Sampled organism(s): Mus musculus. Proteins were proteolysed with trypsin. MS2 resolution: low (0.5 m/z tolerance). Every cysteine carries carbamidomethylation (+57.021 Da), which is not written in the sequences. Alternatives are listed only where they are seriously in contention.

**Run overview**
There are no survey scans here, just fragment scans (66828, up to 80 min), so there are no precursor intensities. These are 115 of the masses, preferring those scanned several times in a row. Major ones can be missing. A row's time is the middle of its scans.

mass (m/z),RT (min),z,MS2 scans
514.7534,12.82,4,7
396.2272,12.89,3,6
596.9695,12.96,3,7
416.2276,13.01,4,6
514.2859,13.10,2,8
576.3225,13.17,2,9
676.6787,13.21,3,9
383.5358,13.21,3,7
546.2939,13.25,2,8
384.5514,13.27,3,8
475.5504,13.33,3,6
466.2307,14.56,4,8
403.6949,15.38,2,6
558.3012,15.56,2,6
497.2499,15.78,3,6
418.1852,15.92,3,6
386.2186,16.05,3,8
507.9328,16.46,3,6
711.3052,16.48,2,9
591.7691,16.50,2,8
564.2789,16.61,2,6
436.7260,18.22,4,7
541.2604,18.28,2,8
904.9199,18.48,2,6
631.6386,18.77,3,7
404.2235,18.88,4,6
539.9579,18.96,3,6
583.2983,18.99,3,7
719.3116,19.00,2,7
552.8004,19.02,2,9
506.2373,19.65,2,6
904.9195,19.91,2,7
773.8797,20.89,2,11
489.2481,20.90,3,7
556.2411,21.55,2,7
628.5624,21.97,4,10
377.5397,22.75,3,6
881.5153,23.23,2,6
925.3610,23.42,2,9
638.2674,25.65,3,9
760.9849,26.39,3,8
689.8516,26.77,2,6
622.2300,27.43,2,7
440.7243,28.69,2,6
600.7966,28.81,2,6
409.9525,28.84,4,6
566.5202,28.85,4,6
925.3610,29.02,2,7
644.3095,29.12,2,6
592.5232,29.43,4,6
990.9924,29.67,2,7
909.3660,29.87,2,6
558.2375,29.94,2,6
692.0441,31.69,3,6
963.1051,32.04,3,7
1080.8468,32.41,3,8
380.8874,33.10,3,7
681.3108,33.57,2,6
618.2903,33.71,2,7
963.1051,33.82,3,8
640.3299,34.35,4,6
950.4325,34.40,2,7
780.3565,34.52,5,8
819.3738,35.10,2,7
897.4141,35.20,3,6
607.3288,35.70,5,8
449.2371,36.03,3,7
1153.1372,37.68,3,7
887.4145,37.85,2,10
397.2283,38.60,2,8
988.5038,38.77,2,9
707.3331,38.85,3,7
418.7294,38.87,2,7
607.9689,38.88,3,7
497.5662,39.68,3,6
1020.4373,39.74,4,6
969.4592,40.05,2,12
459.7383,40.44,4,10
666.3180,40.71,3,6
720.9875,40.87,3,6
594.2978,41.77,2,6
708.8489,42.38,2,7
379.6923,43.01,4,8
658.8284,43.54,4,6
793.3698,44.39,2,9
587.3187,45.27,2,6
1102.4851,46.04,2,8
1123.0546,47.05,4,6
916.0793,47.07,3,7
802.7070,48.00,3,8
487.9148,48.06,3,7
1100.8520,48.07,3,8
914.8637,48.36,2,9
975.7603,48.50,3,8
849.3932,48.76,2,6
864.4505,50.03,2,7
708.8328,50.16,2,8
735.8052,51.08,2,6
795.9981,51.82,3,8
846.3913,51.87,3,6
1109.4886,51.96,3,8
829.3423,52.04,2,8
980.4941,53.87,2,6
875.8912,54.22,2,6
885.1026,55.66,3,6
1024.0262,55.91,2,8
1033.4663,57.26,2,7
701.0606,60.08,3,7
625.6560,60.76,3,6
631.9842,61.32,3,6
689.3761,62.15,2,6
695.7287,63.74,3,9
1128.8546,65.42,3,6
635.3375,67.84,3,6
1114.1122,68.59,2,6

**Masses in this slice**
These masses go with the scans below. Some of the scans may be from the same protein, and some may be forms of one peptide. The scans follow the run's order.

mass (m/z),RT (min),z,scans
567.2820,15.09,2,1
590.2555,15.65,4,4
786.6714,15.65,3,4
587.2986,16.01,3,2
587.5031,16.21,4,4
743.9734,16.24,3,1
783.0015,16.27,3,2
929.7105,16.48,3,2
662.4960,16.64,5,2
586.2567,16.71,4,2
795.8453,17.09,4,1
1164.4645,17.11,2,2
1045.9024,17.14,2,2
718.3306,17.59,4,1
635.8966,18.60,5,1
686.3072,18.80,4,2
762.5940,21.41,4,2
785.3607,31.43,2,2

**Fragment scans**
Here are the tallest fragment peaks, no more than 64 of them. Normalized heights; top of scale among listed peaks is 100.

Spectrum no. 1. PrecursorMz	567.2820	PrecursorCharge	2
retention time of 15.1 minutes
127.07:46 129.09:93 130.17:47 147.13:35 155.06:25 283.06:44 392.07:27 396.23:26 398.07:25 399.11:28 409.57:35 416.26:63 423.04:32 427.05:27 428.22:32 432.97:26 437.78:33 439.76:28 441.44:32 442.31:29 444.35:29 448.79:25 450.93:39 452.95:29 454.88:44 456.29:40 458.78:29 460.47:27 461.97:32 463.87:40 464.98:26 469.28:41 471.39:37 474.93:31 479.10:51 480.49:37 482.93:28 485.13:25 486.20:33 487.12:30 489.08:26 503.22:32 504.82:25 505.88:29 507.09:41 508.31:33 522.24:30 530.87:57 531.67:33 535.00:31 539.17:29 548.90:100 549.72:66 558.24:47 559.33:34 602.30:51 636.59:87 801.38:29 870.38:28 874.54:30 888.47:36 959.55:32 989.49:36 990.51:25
Suggested sequence: no peptide assigned

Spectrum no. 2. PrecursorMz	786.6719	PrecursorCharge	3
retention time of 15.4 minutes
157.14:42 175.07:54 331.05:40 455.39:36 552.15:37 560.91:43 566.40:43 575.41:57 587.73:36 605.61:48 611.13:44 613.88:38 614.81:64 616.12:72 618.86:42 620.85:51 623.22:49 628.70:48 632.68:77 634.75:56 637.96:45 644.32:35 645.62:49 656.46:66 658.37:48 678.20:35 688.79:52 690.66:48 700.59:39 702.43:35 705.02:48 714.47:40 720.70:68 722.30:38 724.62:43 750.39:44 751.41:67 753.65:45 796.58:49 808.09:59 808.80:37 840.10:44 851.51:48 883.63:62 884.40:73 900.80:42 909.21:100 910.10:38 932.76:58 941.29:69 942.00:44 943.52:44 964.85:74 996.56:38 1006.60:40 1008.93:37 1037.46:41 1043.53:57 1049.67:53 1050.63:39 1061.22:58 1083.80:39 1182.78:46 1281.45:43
Suggested sequence: SSSSEDSSSEEEEGQRQPM[Oxidation]KK - fairly confident, 90%
Protein: Nucleolar and coiled-body phosphoprotein 1 (Nolc1, E9Q5C9)
Annotated peaks: y11²⁺ = 688.79; y13²⁺ = 796.58; y14²⁺ = 840.10; y15²⁺ = 883.63; y16²⁺ = 941.29; b2 = 175.07; b14²⁺ = 714.47

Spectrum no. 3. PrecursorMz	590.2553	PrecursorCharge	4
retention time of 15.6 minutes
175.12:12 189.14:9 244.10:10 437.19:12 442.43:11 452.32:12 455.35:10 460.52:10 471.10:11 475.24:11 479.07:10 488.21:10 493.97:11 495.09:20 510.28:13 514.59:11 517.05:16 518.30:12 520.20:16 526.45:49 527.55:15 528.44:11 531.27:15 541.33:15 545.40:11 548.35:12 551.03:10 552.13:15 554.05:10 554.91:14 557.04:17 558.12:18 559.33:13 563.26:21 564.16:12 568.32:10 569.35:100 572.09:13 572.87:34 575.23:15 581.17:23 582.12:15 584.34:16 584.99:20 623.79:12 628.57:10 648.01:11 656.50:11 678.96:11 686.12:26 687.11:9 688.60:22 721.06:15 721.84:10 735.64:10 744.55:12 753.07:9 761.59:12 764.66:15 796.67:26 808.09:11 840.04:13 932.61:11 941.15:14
The same neutral mass as scan 2, in a different charge state and at about the same time. Shared peaks include scan 2's b2, y11²⁺, y13²⁺, y14²⁺ and y16²⁺.
Suggested sequence: SSSSEDSSSEEEEGQRQPM[Oxidation]KK - fairly confident, 90%
Protein: Nucleolar and coiled-body phosphoprotein 1 (Nolc1, E9Q5C9)
Annotated peaks: y10²⁺ = 623.79; y11²⁺ = 688.60; y12²⁺ = 753.07; y13²⁺ = 796.67; y14²⁺ = 840.04; y16²⁺ = 941.15; b2 = 175.12; b11²⁺ = 557.04; b3-H2O = 244.10; b6-H2O = 575.23

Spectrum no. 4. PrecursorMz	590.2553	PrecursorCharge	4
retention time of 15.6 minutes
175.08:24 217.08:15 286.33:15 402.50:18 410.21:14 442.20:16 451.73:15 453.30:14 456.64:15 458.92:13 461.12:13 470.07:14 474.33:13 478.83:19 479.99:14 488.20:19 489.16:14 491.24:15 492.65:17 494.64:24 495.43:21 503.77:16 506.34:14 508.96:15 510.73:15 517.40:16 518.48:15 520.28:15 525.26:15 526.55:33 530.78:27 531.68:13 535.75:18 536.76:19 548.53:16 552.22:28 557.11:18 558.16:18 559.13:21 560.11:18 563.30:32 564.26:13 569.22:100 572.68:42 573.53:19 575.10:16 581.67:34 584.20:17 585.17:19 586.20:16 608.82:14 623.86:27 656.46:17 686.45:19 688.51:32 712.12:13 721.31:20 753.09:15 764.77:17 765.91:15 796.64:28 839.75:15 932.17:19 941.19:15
Same precursor as scan 3 and at about the same time. The peaks in common include that scan's b2, y10²⁺, y11²⁺, y12²⁺, y13²⁺ and y16²⁺.
Suggested sequence: SSSSEDSSSEEEEGQRQPM[Oxidation]KK - confident, 99%
Protein: Nucleolar and coiled-body phosphoprotein 1 (Nolc1, E9Q5C9)
Annotated peaks: y10²⁺ = 623.86; y11²⁺ = 688.51; y12²⁺ = 753.09; y13²⁺ = 796.64; y16²⁺ = 941.19; b2 = 175.08

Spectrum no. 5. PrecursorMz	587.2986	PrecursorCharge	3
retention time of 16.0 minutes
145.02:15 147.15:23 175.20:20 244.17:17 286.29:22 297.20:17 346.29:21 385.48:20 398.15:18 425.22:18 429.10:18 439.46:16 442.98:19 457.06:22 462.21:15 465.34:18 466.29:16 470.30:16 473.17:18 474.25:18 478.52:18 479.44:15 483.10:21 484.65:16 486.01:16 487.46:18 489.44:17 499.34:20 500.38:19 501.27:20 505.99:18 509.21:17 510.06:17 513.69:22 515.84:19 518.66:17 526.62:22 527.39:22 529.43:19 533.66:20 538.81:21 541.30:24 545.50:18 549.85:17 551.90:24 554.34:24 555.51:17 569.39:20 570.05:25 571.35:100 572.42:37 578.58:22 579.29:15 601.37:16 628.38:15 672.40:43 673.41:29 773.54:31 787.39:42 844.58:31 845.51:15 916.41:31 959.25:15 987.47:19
Suggested sequence: KQNETADEATTPQAKK - confident, 99%
Protein: Nucleolar and coiled-body phosphoprotein 1 (Nolc1, E9Q5C9)
Annotated peaks: y1 = 147.15; y3 = 346.29; y4 = 474.25; y5 = 571.35; y5²⁺ = 286.29; y7 = 773.54; y8 = 844.58; y9²⁺ = 487.46; b5 = 601.37; b7 = 787.39; b8 = 916.41; b9 = 987.47; y5-NH3 = 554.34; y6 or b6 = 672.40; y5+i = 572.42; y8+i = 845.51

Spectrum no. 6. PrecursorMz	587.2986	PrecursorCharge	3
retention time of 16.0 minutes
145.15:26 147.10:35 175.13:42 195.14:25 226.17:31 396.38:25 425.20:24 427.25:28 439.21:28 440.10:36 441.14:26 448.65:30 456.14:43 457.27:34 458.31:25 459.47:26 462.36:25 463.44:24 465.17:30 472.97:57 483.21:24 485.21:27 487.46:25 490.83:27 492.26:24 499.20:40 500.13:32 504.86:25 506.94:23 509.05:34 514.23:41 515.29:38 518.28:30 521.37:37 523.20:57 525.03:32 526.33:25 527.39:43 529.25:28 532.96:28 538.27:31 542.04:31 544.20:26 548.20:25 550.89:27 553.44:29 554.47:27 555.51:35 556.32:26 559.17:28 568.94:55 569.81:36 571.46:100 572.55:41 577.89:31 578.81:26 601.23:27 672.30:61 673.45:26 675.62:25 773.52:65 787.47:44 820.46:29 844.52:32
Same precursor as scan 5 and at about the same time. The peaks in common include scan 5's b5, b7, y1, y5, y7, y8 and y9²⁺.
Suggested sequence: KQNETADEATTPQAKK - confident, 99%
Protein: Nucleolar and coiled-body phosphoprotein 1 (Nolc1, E9Q5C9)
Annotated peaks: y1 = 147.10; y5 = 571.46; y7 = 773.52; y8 = 844.52; y9²⁺ = 487.46; b5 = 601.23; b7 = 787.47; y5-H2O = 553.44; b4-NH3 = 483.21; y6 or b6 = 672.30; y5+i = 572.55

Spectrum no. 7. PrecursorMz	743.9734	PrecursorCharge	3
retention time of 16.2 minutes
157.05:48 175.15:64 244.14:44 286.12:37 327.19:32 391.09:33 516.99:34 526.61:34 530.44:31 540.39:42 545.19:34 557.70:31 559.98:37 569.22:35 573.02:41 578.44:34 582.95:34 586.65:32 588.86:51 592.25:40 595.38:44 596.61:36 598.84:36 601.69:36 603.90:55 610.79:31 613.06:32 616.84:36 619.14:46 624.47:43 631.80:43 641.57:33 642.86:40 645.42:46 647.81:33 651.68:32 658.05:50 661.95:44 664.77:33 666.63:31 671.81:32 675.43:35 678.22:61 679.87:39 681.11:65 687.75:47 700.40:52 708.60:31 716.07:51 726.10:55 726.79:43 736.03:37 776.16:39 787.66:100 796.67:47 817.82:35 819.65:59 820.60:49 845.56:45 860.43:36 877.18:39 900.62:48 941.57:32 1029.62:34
Against scan 3, this peptide measures about 128.09 Da lighter. Recurring here: that scan's b2. Moved by the same mass, divided by the ion's charge: that scan's y11²⁺ to 624.47 (y10²⁺ here), y14²⁺ to 776.16 (y13²⁺ here), y16²⁺ to 877.18 (y15²⁺ here).
Suggested sequence: SSSSEDSSSEEEEGQRQPM[Oxidation]K - confident, 99%
Protein: Nucleolar and coiled-body phosphoprotein 1 (Nolc1, E9Q5C9)
Annotated peaks: y3 = 391.09; y5 = 675.43; y7 = 860.43; y10²⁺ = 624.47; y13²⁺ = 776.16; y14²⁺ = 819.65; y15²⁺ = 877.18; y16²⁺ = 941.57; b2 = 175.15

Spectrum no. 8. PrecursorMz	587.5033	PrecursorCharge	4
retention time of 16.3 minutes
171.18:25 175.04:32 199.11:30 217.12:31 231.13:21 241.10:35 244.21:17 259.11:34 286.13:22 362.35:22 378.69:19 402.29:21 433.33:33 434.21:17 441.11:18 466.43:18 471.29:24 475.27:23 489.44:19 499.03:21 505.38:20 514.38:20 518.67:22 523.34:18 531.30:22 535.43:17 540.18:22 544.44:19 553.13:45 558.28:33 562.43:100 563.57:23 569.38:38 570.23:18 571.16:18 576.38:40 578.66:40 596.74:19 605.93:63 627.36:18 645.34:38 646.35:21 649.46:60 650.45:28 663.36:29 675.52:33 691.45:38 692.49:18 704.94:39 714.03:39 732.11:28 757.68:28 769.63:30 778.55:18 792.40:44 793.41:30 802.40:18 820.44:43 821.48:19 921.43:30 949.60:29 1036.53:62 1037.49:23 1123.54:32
Suggested sequence: KADSSSSEEESSSSEEEEASKK - confident, 99%
Protein: Nucleolar and coiled-body phosphoprotein 1 (Nolc1, E9Q5C9)
Annotated peaks: y3 = 362.35; y4 = 433.33; y5 = 562.43; y6 = 691.45; y7 = 820.44; y8 = 949.60; y8²⁺ = 475.27; y9 = 1036.53; y10 = 1123.54; y11²⁺ = 605.93; y12²⁺ = 649.46; y13²⁺ = 714.03; y14²⁺ = 778.55; b4 = 402.29; b6 = 576.38; b7 = 663.36; b8 = 792.40; b9 = 921.43; b11²⁺ = 569.38; y5-H2O = 544.44; y7-H2O = 802.40; b5-H2O = 471.29; b6-H2O = 558.28; b7-H2O = 645.34; y5+i = 563.57; y6+i = 692.49; y7+i = 821.48; y9+i = 1037.49

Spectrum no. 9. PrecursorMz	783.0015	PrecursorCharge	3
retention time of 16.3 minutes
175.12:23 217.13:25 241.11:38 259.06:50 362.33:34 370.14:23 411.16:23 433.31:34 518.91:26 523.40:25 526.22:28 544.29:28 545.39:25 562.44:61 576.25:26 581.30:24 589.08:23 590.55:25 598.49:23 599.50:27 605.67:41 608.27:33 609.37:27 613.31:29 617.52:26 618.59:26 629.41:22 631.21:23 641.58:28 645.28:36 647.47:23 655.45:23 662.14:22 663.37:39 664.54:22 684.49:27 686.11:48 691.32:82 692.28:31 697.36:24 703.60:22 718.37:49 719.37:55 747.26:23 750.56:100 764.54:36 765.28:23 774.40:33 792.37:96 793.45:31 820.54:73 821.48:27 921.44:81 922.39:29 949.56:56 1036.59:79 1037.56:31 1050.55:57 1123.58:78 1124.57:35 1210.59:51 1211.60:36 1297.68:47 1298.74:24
Same neutral mass as scan 8, at another charge and at about the same time. Shared peaks include that scan's y4, y5, y6, y7, y8, y9, y10 and y11²⁺.
Suggested sequence: KADSSSSEEESSSSEEEEASKK - confident, 99%
Protein: Nucleolar and coiled-body phosphoprotein 1 (Nolc1, E9Q5C9)
Annotated peaks: y3 = 362.33; y4 = 433.31; y4²⁺ = 217.13; y5 = 562.44; y6 = 691.32; y7 = 820.54; y8 = 949.56; y9 = 1036.59; y9²⁺ = 518.91; y10 = 1123.58; y11 = 1210.59; y11²⁺ = 605.67; y12 = 1297.68; b6 = 576.25; b7 = 663.37; b8 = 792.37; b9 = 921.44; b10 = 1050.55; b15²⁺ = 764.54; y5-H2O = 544.29; b8-H2O = 774.40; b13-H2O²⁺ = 647.47; y6+i = 692.28; b8+i = 793.45; y7+i = 821.48; b9+i = 922.39; y9+i = 1037.56; y10+i = 1124.57; y11+i = 1211.60; y12+i = 1298.74

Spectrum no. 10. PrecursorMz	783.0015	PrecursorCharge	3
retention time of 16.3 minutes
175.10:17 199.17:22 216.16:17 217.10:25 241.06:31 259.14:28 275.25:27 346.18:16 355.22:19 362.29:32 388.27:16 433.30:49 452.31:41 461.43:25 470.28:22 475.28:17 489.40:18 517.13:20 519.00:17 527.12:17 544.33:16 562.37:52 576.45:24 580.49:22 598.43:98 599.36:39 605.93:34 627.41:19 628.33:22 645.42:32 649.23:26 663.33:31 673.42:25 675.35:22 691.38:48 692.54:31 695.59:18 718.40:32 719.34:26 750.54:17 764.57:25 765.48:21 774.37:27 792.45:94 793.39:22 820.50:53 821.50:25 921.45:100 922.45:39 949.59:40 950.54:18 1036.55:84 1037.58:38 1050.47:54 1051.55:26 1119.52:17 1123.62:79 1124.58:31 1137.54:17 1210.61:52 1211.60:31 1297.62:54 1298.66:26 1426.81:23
The same precursor as scan 9 and at about the same time. Shared peaks include scan 9's y7, y8, y9, y9²⁺, y10, y11, y11²⁺ and y12.
Suggested sequence: KADSSSSEEESSSSEEEEASKK - confident, 99%
Protein: Nucleolar and coiled-body phosphoprotein 1 (Nolc1, E9Q5C9)
Annotated peaks: y2 = 275.25; y3 = 362.29; y4 = 433.30; y4²⁺ = 217.10; y5 = 562.37; y6 = 691.38; y7 = 820.50; y8 = 949.59; y8²⁺ = 475.28; y9 = 1036.55; y9²⁺ = 519.00; y10 = 1123.62; y11 = 1210.61; y11²⁺ = 605.93; y12 = 1297.62; y13 = 1426.81; b5 = 489.40; b6 = 576.45; b7 = 663.33; b8 = 792.45; b9 = 921.45; b9²⁺ = 461.43; b10 = 1050.47; b11 = 1137.54; b15²⁺ = 764.57; y5-H2O = 544.33; y6-H2O = 673.42; b8-H2O = 774.37; b11-H2O = 1119.52; y12²⁺ or y18³⁺ = 649.23; b8+i = 793.39; y7+i = 821.50; b9+i = 922.45; y8+i = 950.54; y9+i = 1037.58; b10+i = 1051.55; y10+i = 1124.58; y11+i = 1211.60; y12+i = 1298.66

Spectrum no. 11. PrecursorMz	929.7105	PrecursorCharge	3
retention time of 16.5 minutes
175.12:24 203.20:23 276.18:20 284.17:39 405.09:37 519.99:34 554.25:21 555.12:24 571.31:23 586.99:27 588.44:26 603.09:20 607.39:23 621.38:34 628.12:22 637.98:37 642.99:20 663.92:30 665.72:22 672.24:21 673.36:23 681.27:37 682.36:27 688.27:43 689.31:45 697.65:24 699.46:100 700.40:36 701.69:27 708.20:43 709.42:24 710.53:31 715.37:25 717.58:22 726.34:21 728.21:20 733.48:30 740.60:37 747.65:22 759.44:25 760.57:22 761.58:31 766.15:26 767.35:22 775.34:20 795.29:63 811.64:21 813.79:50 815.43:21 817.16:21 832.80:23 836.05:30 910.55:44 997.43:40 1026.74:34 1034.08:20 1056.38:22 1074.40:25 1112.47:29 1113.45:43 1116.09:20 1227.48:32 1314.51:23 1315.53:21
Suggested sequence: KAAAQTQPADSSDDSSDDSDSSSEEEK - confident, 99%
Protein: Nucleolar and coiled-body phosphoprotein 1 (Nolc1, E9Q5C9)
Annotated peaks: y2 = 276.18; y3 = 405.09; y3²⁺ = 203.20; y5 = 621.38; y6 = 708.20; y7 = 795.29; y8 = 910.55; y9 = 997.43; y10 = 1112.47; y11 = 1227.48; y12 = 1314.51; y13²⁺ = 701.69; b6 = 571.31; b7 = 699.46; b6-NH3 = 554.25; b7+i = 700.40; y12+i = 1315.53

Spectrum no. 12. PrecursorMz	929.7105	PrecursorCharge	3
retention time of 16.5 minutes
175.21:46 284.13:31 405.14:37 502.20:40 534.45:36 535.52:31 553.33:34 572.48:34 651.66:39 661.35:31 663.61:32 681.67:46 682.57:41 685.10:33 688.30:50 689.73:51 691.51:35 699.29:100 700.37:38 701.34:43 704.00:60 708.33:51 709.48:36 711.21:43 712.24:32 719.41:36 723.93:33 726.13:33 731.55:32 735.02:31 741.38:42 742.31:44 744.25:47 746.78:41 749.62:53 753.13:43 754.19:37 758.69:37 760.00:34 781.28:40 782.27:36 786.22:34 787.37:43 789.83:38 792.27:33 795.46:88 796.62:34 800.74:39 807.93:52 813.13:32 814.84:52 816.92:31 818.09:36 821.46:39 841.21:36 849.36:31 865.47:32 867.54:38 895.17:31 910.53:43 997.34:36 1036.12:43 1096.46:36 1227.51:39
Same precursor as scan 11 and at about the same time. Recurring here: that scan's b7, y3, y6, y7, y8, y11 and y13²⁺.
Suggested sequence: KAAAQTQPADSSDDSSDDSDSSSEEEK - confident, 99%
Protein: Nucleolar and coiled-body phosphoprotein 1 (Nolc1, E9Q5C9)
Annotated peaks: y3 = 405.14; y4 = 534.45; y6 = 708.33; y7 = 795.46; y8 = 910.53; y11 = 1227.51; y13²⁺ = 701.34; y14²⁺ = 758.69; b7 = 699.29; b9 = 867.54; b16²⁺ = 781.28; y9 or b20²⁺ = 997.34; b7+i = 700.37; y7+i = 796.62

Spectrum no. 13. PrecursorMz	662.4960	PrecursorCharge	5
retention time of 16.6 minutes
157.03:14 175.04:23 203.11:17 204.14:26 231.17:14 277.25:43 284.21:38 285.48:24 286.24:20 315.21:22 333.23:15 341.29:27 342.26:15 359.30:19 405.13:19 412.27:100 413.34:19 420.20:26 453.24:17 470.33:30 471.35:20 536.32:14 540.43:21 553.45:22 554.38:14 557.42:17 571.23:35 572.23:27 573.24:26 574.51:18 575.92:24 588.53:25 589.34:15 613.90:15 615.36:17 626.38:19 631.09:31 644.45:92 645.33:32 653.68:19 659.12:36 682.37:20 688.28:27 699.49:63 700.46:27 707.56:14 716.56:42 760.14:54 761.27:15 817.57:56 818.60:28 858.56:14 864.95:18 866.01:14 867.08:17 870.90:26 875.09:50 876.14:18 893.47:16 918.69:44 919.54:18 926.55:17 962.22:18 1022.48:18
Compared with scan 11, the neutral mass is about 521.33 Da heavier. The peaks in common include scan 11's b6 and b7. Moved by the same mass, divided by the ion's charge: scan 11's y3 to 926.55 (y8 here), y13²⁺ to 962.22 (y18²⁺ here).
Suggested sequence: KAAAQTQPADSSDDSSDDSDSSSEEEKKPPAK - confident, 99%
Protein: Nucleolar and coiled-body phosphoprotein 1 (Nolc1, E9Q5C9)
Annotated peaks: y3 = 315.21; y4 = 412.27; y5 = 540.43; y8 = 926.55; y11²⁺ = 615.36; y13²⁺ = 716.56; y14²⁺ = 760.14; y15²⁺ = 817.57; y16²⁺ = 875.09; y17²⁺ = 918.69; y18²⁺ = 962.22; y25³⁺ = 870.90; b5 = 470.33; b6 = 571.23; b7 = 699.49; b5-NH3 = 453.24; b7-NH3 = 682.37; y4+i = 413.34; b7+i = 700.46

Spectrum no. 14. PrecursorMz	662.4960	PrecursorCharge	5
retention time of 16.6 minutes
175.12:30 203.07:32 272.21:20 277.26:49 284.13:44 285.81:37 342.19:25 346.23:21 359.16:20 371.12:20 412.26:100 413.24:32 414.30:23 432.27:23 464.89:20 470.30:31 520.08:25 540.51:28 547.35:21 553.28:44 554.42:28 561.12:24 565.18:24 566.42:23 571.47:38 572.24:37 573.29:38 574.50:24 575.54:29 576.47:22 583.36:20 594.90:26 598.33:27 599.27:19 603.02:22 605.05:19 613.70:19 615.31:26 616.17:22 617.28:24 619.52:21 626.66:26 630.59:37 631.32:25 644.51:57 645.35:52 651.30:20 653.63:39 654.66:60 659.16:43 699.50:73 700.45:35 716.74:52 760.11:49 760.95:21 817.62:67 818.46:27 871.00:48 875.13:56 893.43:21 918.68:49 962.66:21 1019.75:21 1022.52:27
Same precursor as scan 13 and at about the same time. The peaks in common include scan 13's b7, y4, y5, y14²⁺, y15²⁺, y16²⁺, y17²⁺ and y25³⁺.
Suggested sequence: KAAAQTQPADSSDDSSDDSDSSSEEEKKPPAK - fairly confident, 90%
Protein: Nucleolar and coiled-body phosphoprotein 1 (Nolc1, E9Q5C9)
Annotated peaks: y4 = 412.26; y5 = 540.51; y14²⁺ = 760.11; y15²⁺ = 817.62; y16²⁺ = 875.13; y17²⁺ = 918.68; y19²⁺ = 1019.75; y25³⁺ = 871.00; b4 = 342.19; b5 = 470.30; b6 = 571.47; b7 = 699.50; y4+i = 413.24; b7+i = 700.45

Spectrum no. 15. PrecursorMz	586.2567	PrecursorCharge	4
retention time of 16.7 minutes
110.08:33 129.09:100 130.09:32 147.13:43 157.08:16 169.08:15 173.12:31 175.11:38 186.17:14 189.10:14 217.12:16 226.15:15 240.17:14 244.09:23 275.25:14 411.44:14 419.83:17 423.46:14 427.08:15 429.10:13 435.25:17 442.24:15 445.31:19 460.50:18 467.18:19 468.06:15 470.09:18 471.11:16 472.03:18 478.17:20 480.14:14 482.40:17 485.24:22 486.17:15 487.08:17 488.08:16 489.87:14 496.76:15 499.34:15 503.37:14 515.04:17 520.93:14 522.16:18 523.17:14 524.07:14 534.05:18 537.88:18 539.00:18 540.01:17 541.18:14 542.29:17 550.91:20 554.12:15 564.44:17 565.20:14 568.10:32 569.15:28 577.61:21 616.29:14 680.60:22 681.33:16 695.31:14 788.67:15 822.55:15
Against scan 3, the neutral mass is about 15.99 Da lighter. Shared peaks include that scan's b2. Shifted by that mass, divided by the ion's charge: that scan's y11²⁺ to 680.60, y13²⁺ to 788.67.
Suggested sequence: SSSSEDSSSEEEEGQRQPMKK - confident, 99%
Protein: Nucleolar and coiled-body phosphoprotein 1 (Nolc1, E9Q5C9)
Annotated peaks: y1 = 147.13; y2 = 275.25; y4 = 503.37; y11²⁺ = 680.60; y13²⁺ = 788.67; b2 = 175.11; b5 = 478.17; y1-H2O = 129.09; b2-H2O = 157.08; b3-H2O = 244.09

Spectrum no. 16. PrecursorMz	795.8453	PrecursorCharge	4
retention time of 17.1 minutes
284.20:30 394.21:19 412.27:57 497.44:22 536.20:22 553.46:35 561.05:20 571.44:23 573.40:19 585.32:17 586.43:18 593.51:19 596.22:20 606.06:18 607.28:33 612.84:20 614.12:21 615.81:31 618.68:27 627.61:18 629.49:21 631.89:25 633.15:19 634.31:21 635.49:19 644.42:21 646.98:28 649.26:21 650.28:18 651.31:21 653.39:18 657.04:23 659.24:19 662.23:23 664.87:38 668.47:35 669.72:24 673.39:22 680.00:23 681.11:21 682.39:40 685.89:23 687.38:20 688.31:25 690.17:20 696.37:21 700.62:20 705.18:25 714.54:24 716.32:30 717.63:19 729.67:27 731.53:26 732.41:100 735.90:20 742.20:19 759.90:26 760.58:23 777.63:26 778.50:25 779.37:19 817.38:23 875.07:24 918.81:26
Relative to scan 13, the neutral mass is about 128.09 Da lighter. Recurring here: that scan's y4, y15²⁺ and y16²⁺. Moved by the same mass: scan 13's b7 to 571.44 (b6 here).
Suggested sequence: AAAQTQPADSSDDSSDDSDSSSEEEKKPPAK - fairly confident, 90%
Protein: Nucleolar and coiled-body phosphoprotein 1 (Nolc1, E9Q5C9)
Annotated peaks: y4 = 412.27; y6 = 668.47; y15²⁺ = 817.38; y16²⁺ = 875.07; b6 = 571.44; y13²⁺ or b15²⁺ = 716.32

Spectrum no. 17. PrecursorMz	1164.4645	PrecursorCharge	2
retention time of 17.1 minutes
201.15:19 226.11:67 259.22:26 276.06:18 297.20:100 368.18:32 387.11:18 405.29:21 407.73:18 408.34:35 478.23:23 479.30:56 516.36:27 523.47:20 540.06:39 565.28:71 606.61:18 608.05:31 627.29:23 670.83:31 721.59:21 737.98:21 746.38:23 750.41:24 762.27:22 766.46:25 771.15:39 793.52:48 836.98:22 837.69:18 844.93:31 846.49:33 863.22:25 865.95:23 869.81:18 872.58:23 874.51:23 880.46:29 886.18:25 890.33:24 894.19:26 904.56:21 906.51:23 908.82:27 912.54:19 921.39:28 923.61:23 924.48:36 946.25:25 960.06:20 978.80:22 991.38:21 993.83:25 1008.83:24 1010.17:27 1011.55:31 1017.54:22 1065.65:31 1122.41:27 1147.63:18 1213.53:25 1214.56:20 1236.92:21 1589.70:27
Suggested sequence: QAPQAAGDSSSDSDSSSSEEEEK - fairly confident, 90%
Protein: Nucleolar and coiled-body phosphoprotein 1 (Nolc1, E9Q5C9)
Annotated peaks: y2 = 276.06; y3 = 405.29; y6 = 750.41; y8 = 924.48; y9 = 1011.55; y11 = 1213.53; y15 = 1589.70; b3 = 297.20; y2-NH3 = 259.22; y4-H2O = 516.36; y8-H2O = 906.51; y17-H2O²⁺ = 872.58; b4-NH3 = 408.34; b5-H2O = 478.23; b5-NH3 = 479.30; b8-H2O = 721.59; y11+i = 1214.56

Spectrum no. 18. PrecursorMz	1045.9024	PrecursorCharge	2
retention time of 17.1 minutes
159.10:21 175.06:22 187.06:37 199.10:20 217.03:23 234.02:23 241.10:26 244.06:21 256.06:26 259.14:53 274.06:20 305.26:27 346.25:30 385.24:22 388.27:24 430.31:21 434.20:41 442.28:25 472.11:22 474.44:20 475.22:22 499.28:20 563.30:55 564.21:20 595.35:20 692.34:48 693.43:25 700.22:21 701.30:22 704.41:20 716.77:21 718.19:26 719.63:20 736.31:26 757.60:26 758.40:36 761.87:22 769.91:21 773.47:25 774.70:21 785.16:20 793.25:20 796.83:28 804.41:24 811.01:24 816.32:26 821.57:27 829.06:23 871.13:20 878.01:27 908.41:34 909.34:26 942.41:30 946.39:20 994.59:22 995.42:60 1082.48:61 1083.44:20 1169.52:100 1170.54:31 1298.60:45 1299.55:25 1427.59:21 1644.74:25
Suggested sequence: ADSSSSEEESSSSEEEEASK - confident, 99%
Protein: Nucleolar and coiled-body phosphoprotein 1 (Nolc1, E9Q5C9)
Annotated peaks: y3 = 305.26; y4 = 434.20; y5 = 563.30; y6 = 692.34; y8 = 908.41; y9 = 995.42; y10 = 1082.48; y11 = 1169.52; y12 = 1298.60; y13 = 1427.59; b2 = 187.06; b3 = 274.06; b8 = 793.25; y7-NH3 = 804.41; b3-H2O = 256.06; b5-H2O = 430.31; a2 = 159.10; y5+i = 564.21; y6+i = 693.43; y10+i = 1083.44; y11+i = 1170.54; y12+i = 1299.55

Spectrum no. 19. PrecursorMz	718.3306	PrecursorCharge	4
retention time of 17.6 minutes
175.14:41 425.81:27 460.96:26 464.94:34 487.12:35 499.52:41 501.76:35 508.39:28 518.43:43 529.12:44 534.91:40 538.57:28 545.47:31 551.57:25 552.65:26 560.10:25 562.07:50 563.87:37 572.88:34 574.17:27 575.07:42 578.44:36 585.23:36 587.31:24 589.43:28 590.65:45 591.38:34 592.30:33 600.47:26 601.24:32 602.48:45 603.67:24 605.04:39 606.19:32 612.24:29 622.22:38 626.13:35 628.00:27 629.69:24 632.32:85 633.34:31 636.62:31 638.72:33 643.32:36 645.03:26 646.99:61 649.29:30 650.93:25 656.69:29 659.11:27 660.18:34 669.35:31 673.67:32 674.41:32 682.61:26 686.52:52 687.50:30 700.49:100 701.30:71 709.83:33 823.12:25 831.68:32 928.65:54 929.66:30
Suggested sequence: KKAESSSDSSDSDSSEDEAPAKPVSTTK - fairly confident, 90%
Protein: Nucleolar and coiled-body phosphoprotein 1 (Nolc1, E9Q5C9)
Annotated peaks: y6 = 632.32; y9 = 928.65; b9²⁺ = 460.96; y18³⁺ or y12²⁺ = 622.22; y16²⁺ or y8 = 831.68; y6+i = 633.34; y9+i = 929.66

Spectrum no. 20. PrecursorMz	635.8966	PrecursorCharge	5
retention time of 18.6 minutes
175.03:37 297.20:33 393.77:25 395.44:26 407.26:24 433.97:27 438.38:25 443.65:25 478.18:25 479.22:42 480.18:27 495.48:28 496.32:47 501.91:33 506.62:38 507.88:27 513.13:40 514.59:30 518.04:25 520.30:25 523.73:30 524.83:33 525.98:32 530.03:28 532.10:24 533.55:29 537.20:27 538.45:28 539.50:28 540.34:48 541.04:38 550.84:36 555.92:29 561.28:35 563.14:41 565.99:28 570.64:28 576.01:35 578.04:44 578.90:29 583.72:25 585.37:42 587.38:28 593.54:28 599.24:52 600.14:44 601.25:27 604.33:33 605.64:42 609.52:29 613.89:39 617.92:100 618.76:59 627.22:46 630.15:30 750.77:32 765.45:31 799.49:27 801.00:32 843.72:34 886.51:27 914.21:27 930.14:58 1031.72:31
Suggested sequence: QAPQAAGDSSSDSDSSSSEEEEKTPKPPAKK - fairly confident, 90%
Protein: Nucleolar and coiled-body phosphoprotein 1 (Nolc1, E9Q5C9)
Annotated peaks: y5 = 540.34; y7 = 765.45; y8²⁺ = 433.97; y14²⁺ = 799.49; y16²⁺ = 886.51; y17²⁺ = 930.14; b3 = 297.20; b5 = 496.32; b4-H2O = 407.26; b5-H2O = 478.18

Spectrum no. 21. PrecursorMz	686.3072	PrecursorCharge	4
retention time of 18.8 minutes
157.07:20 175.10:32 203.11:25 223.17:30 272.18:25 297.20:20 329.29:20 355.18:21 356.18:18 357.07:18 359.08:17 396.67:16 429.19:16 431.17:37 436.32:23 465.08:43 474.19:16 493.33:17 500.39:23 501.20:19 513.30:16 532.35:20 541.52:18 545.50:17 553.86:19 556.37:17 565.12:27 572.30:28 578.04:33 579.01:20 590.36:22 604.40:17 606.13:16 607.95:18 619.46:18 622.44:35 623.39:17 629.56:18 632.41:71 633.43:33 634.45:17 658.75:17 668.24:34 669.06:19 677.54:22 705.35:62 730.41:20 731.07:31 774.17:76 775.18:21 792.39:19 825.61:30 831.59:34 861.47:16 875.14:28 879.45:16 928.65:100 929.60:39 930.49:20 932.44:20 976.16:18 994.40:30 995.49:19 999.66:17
Suggested sequence: KAESSSDSSDSDSSEDEAPAKPVSTTK - confident, 99%
Protein: Nucleolar and coiled-body phosphoprotein 1 (Nolc1, E9Q5C9)
Annotated peaks: y3²⁺ = 175.10; y4 = 436.32; y6 = 632.41; y8 = 831.59; y9 = 928.65; y9²⁺ = 465.08; y10 = 999.66; y10²⁺ = 500.39; y11²⁺ = 565.12; y14²⁺ = 730.41; y15²⁺ = 774.17; y17²⁺ = 875.14; y18²⁺ = 932.44; y19²⁺ = 976.16; b3 = 329.29; b6 = 590.36; b7 = 705.35; b8 = 792.39; b9 = 879.45; b10 = 994.40; b11²⁺ = 541.52; b6-H2O = 572.30; b9-H2O = 861.47; y12²⁺ or y18³⁺ = 622.44; y6+i = 633.43; y9+i = 929.60; b10+i = 995.49

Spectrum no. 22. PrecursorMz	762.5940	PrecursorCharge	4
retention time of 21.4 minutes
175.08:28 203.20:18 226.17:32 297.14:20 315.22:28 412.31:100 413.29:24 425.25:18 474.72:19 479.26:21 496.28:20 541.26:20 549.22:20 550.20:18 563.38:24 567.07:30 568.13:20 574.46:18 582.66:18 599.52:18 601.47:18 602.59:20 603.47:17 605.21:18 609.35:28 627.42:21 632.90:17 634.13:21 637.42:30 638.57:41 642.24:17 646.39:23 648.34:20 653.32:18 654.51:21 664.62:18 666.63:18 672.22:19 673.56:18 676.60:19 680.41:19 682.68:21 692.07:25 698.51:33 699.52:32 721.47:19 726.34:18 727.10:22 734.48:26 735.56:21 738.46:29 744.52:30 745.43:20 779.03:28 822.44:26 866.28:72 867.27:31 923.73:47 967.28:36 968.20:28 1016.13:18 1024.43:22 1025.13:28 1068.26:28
Against scan 20, this peptide measures about 128.10 Da lighter. Recurring here: scan 20's b3 and b5. Shifted by that mass, divided by the ion's charge: that scan's y5 to 412.31 (y4 here), y7 to 637.42 (y6 here), y16²⁺ to 822.44 (y15²⁺ here), y17²⁺ to 866.28 (y16²⁺ here).
Suggested sequence: QAPQAAGDSSSDSDSSSSEEEEKTPKPPAK - confident, 99%
Protein: Nucleolar and coiled-body phosphoprotein 1 (Nolc1, E9Q5C9)
Annotated peaks: y3 = 315.22; y4 = 412.31; y6 = 637.42; y7 = 738.46; y11²⁺ = 627.42; y12²⁺ = 692.07; y14²⁺ = 779.03; y15²⁺ = 822.44; y16²⁺ = 866.28; y17²⁺ = 923.73; y18²⁺ = 967.28; y19²⁺ = 1024.43; y20²⁺ = 1068.26; b3 = 297.14; b4 = 425.25; b5 = 496.28; y7-NH3 = 721.47; b5-NH3 = 479.26; y4+i = 413.29

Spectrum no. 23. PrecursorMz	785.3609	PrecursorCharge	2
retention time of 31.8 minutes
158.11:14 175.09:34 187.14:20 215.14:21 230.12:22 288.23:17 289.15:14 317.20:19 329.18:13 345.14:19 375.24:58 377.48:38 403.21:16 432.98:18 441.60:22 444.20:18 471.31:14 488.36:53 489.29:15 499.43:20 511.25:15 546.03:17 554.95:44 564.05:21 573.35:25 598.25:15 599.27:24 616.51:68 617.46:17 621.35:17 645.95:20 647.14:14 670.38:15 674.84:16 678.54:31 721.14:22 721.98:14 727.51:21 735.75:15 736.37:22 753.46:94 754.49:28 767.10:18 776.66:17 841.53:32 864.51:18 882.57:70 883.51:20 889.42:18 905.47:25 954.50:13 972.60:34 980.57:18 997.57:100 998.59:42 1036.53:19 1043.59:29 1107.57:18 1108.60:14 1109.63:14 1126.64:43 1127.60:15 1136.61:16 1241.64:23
Suggested sequence: EEADHQVDVSDGIR - tentative, 60% or something else - tentative, 40%
Protein: Guanine nucleotide exchange factor DBS (Mcf2l, Q64096), if the peptide is right
Annotated peaks: y1 = 175.09; y2 = 288.23; y3 = 345.14; y13²⁺ = 721.14; y1-NH3 = 158.11; y10-H2O = 1107.57; precursor-H2O²⁺ = 776.66; y10-H2O+i = 1108.60

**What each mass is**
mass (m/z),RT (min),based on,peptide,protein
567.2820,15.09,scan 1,not assigned,-
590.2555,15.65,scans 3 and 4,SSSSEDSSSEEEEGQRQPM[Oxidation]KK,Nolc1
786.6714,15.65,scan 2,SSSSEDSSSEEEEGQRQPM[Oxidation]KK,Nolc1
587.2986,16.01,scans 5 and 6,KQNETADEATTPQAKK,Nolc1
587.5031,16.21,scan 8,KADSSSSEEESSSSEEEEASKK,Nolc1
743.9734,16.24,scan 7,SSSSEDSSSEEEEGQRQPM[Oxidation]K,Nolc1
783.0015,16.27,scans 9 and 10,KADSSSSEEESSSSEEEEASKK,Nolc1
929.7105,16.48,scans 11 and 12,KAAAQTQPADSSDDSSDDSDSSSEEEK,Nolc1
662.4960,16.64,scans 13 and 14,KAAAQTQPADSSDDSSDDSDSSSEEEKKPPAK,Nolc1
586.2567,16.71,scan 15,SSSSEDSSSEEEEGQRQPMKK,Nolc1
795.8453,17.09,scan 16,AAAQTQPADSSDDSSDDSDSSSEEEKKPPAK,Nolc1
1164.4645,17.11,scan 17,QAPQAAGDSSSDSDSSSSEEEEK,Nolc1
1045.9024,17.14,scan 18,ADSSSSEEESSSSEEEEASK,Nolc1
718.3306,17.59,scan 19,KKAESSSDSSDSDSSEDEAPAKPVSTTK,Nolc1
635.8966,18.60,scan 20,QAPQAAGDSSSDSDSSSSEEEEKTPKPPAKK,Nolc1
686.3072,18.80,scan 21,KAESSSDSSDSDSSEDEAPAKPVSTTK,Nolc1
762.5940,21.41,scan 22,QAPQAAGDSSSDSDSSSSEEEEKTPKPPAK,Nolc1
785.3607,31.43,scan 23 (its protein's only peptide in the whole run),EEADHQVDVSDGIR (uncertain),"Mcf2l, if the peptide is right (rests on one peptide)"

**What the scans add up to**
- Scans 2, 3, 4, 5, 6, 7, 8, 9, 10, 11, 12, 13, 14, 15, 16, 17, 18, 19, 20, 21 and 22: 13 peptides of Nucleolar and coiled-body phosphoprotein 1 (Nolc1, E9Q5C9). These scans cover residues 273-293, 320-351, 366-393, 426-447, 465-495 and 590-605 of its 702 residues.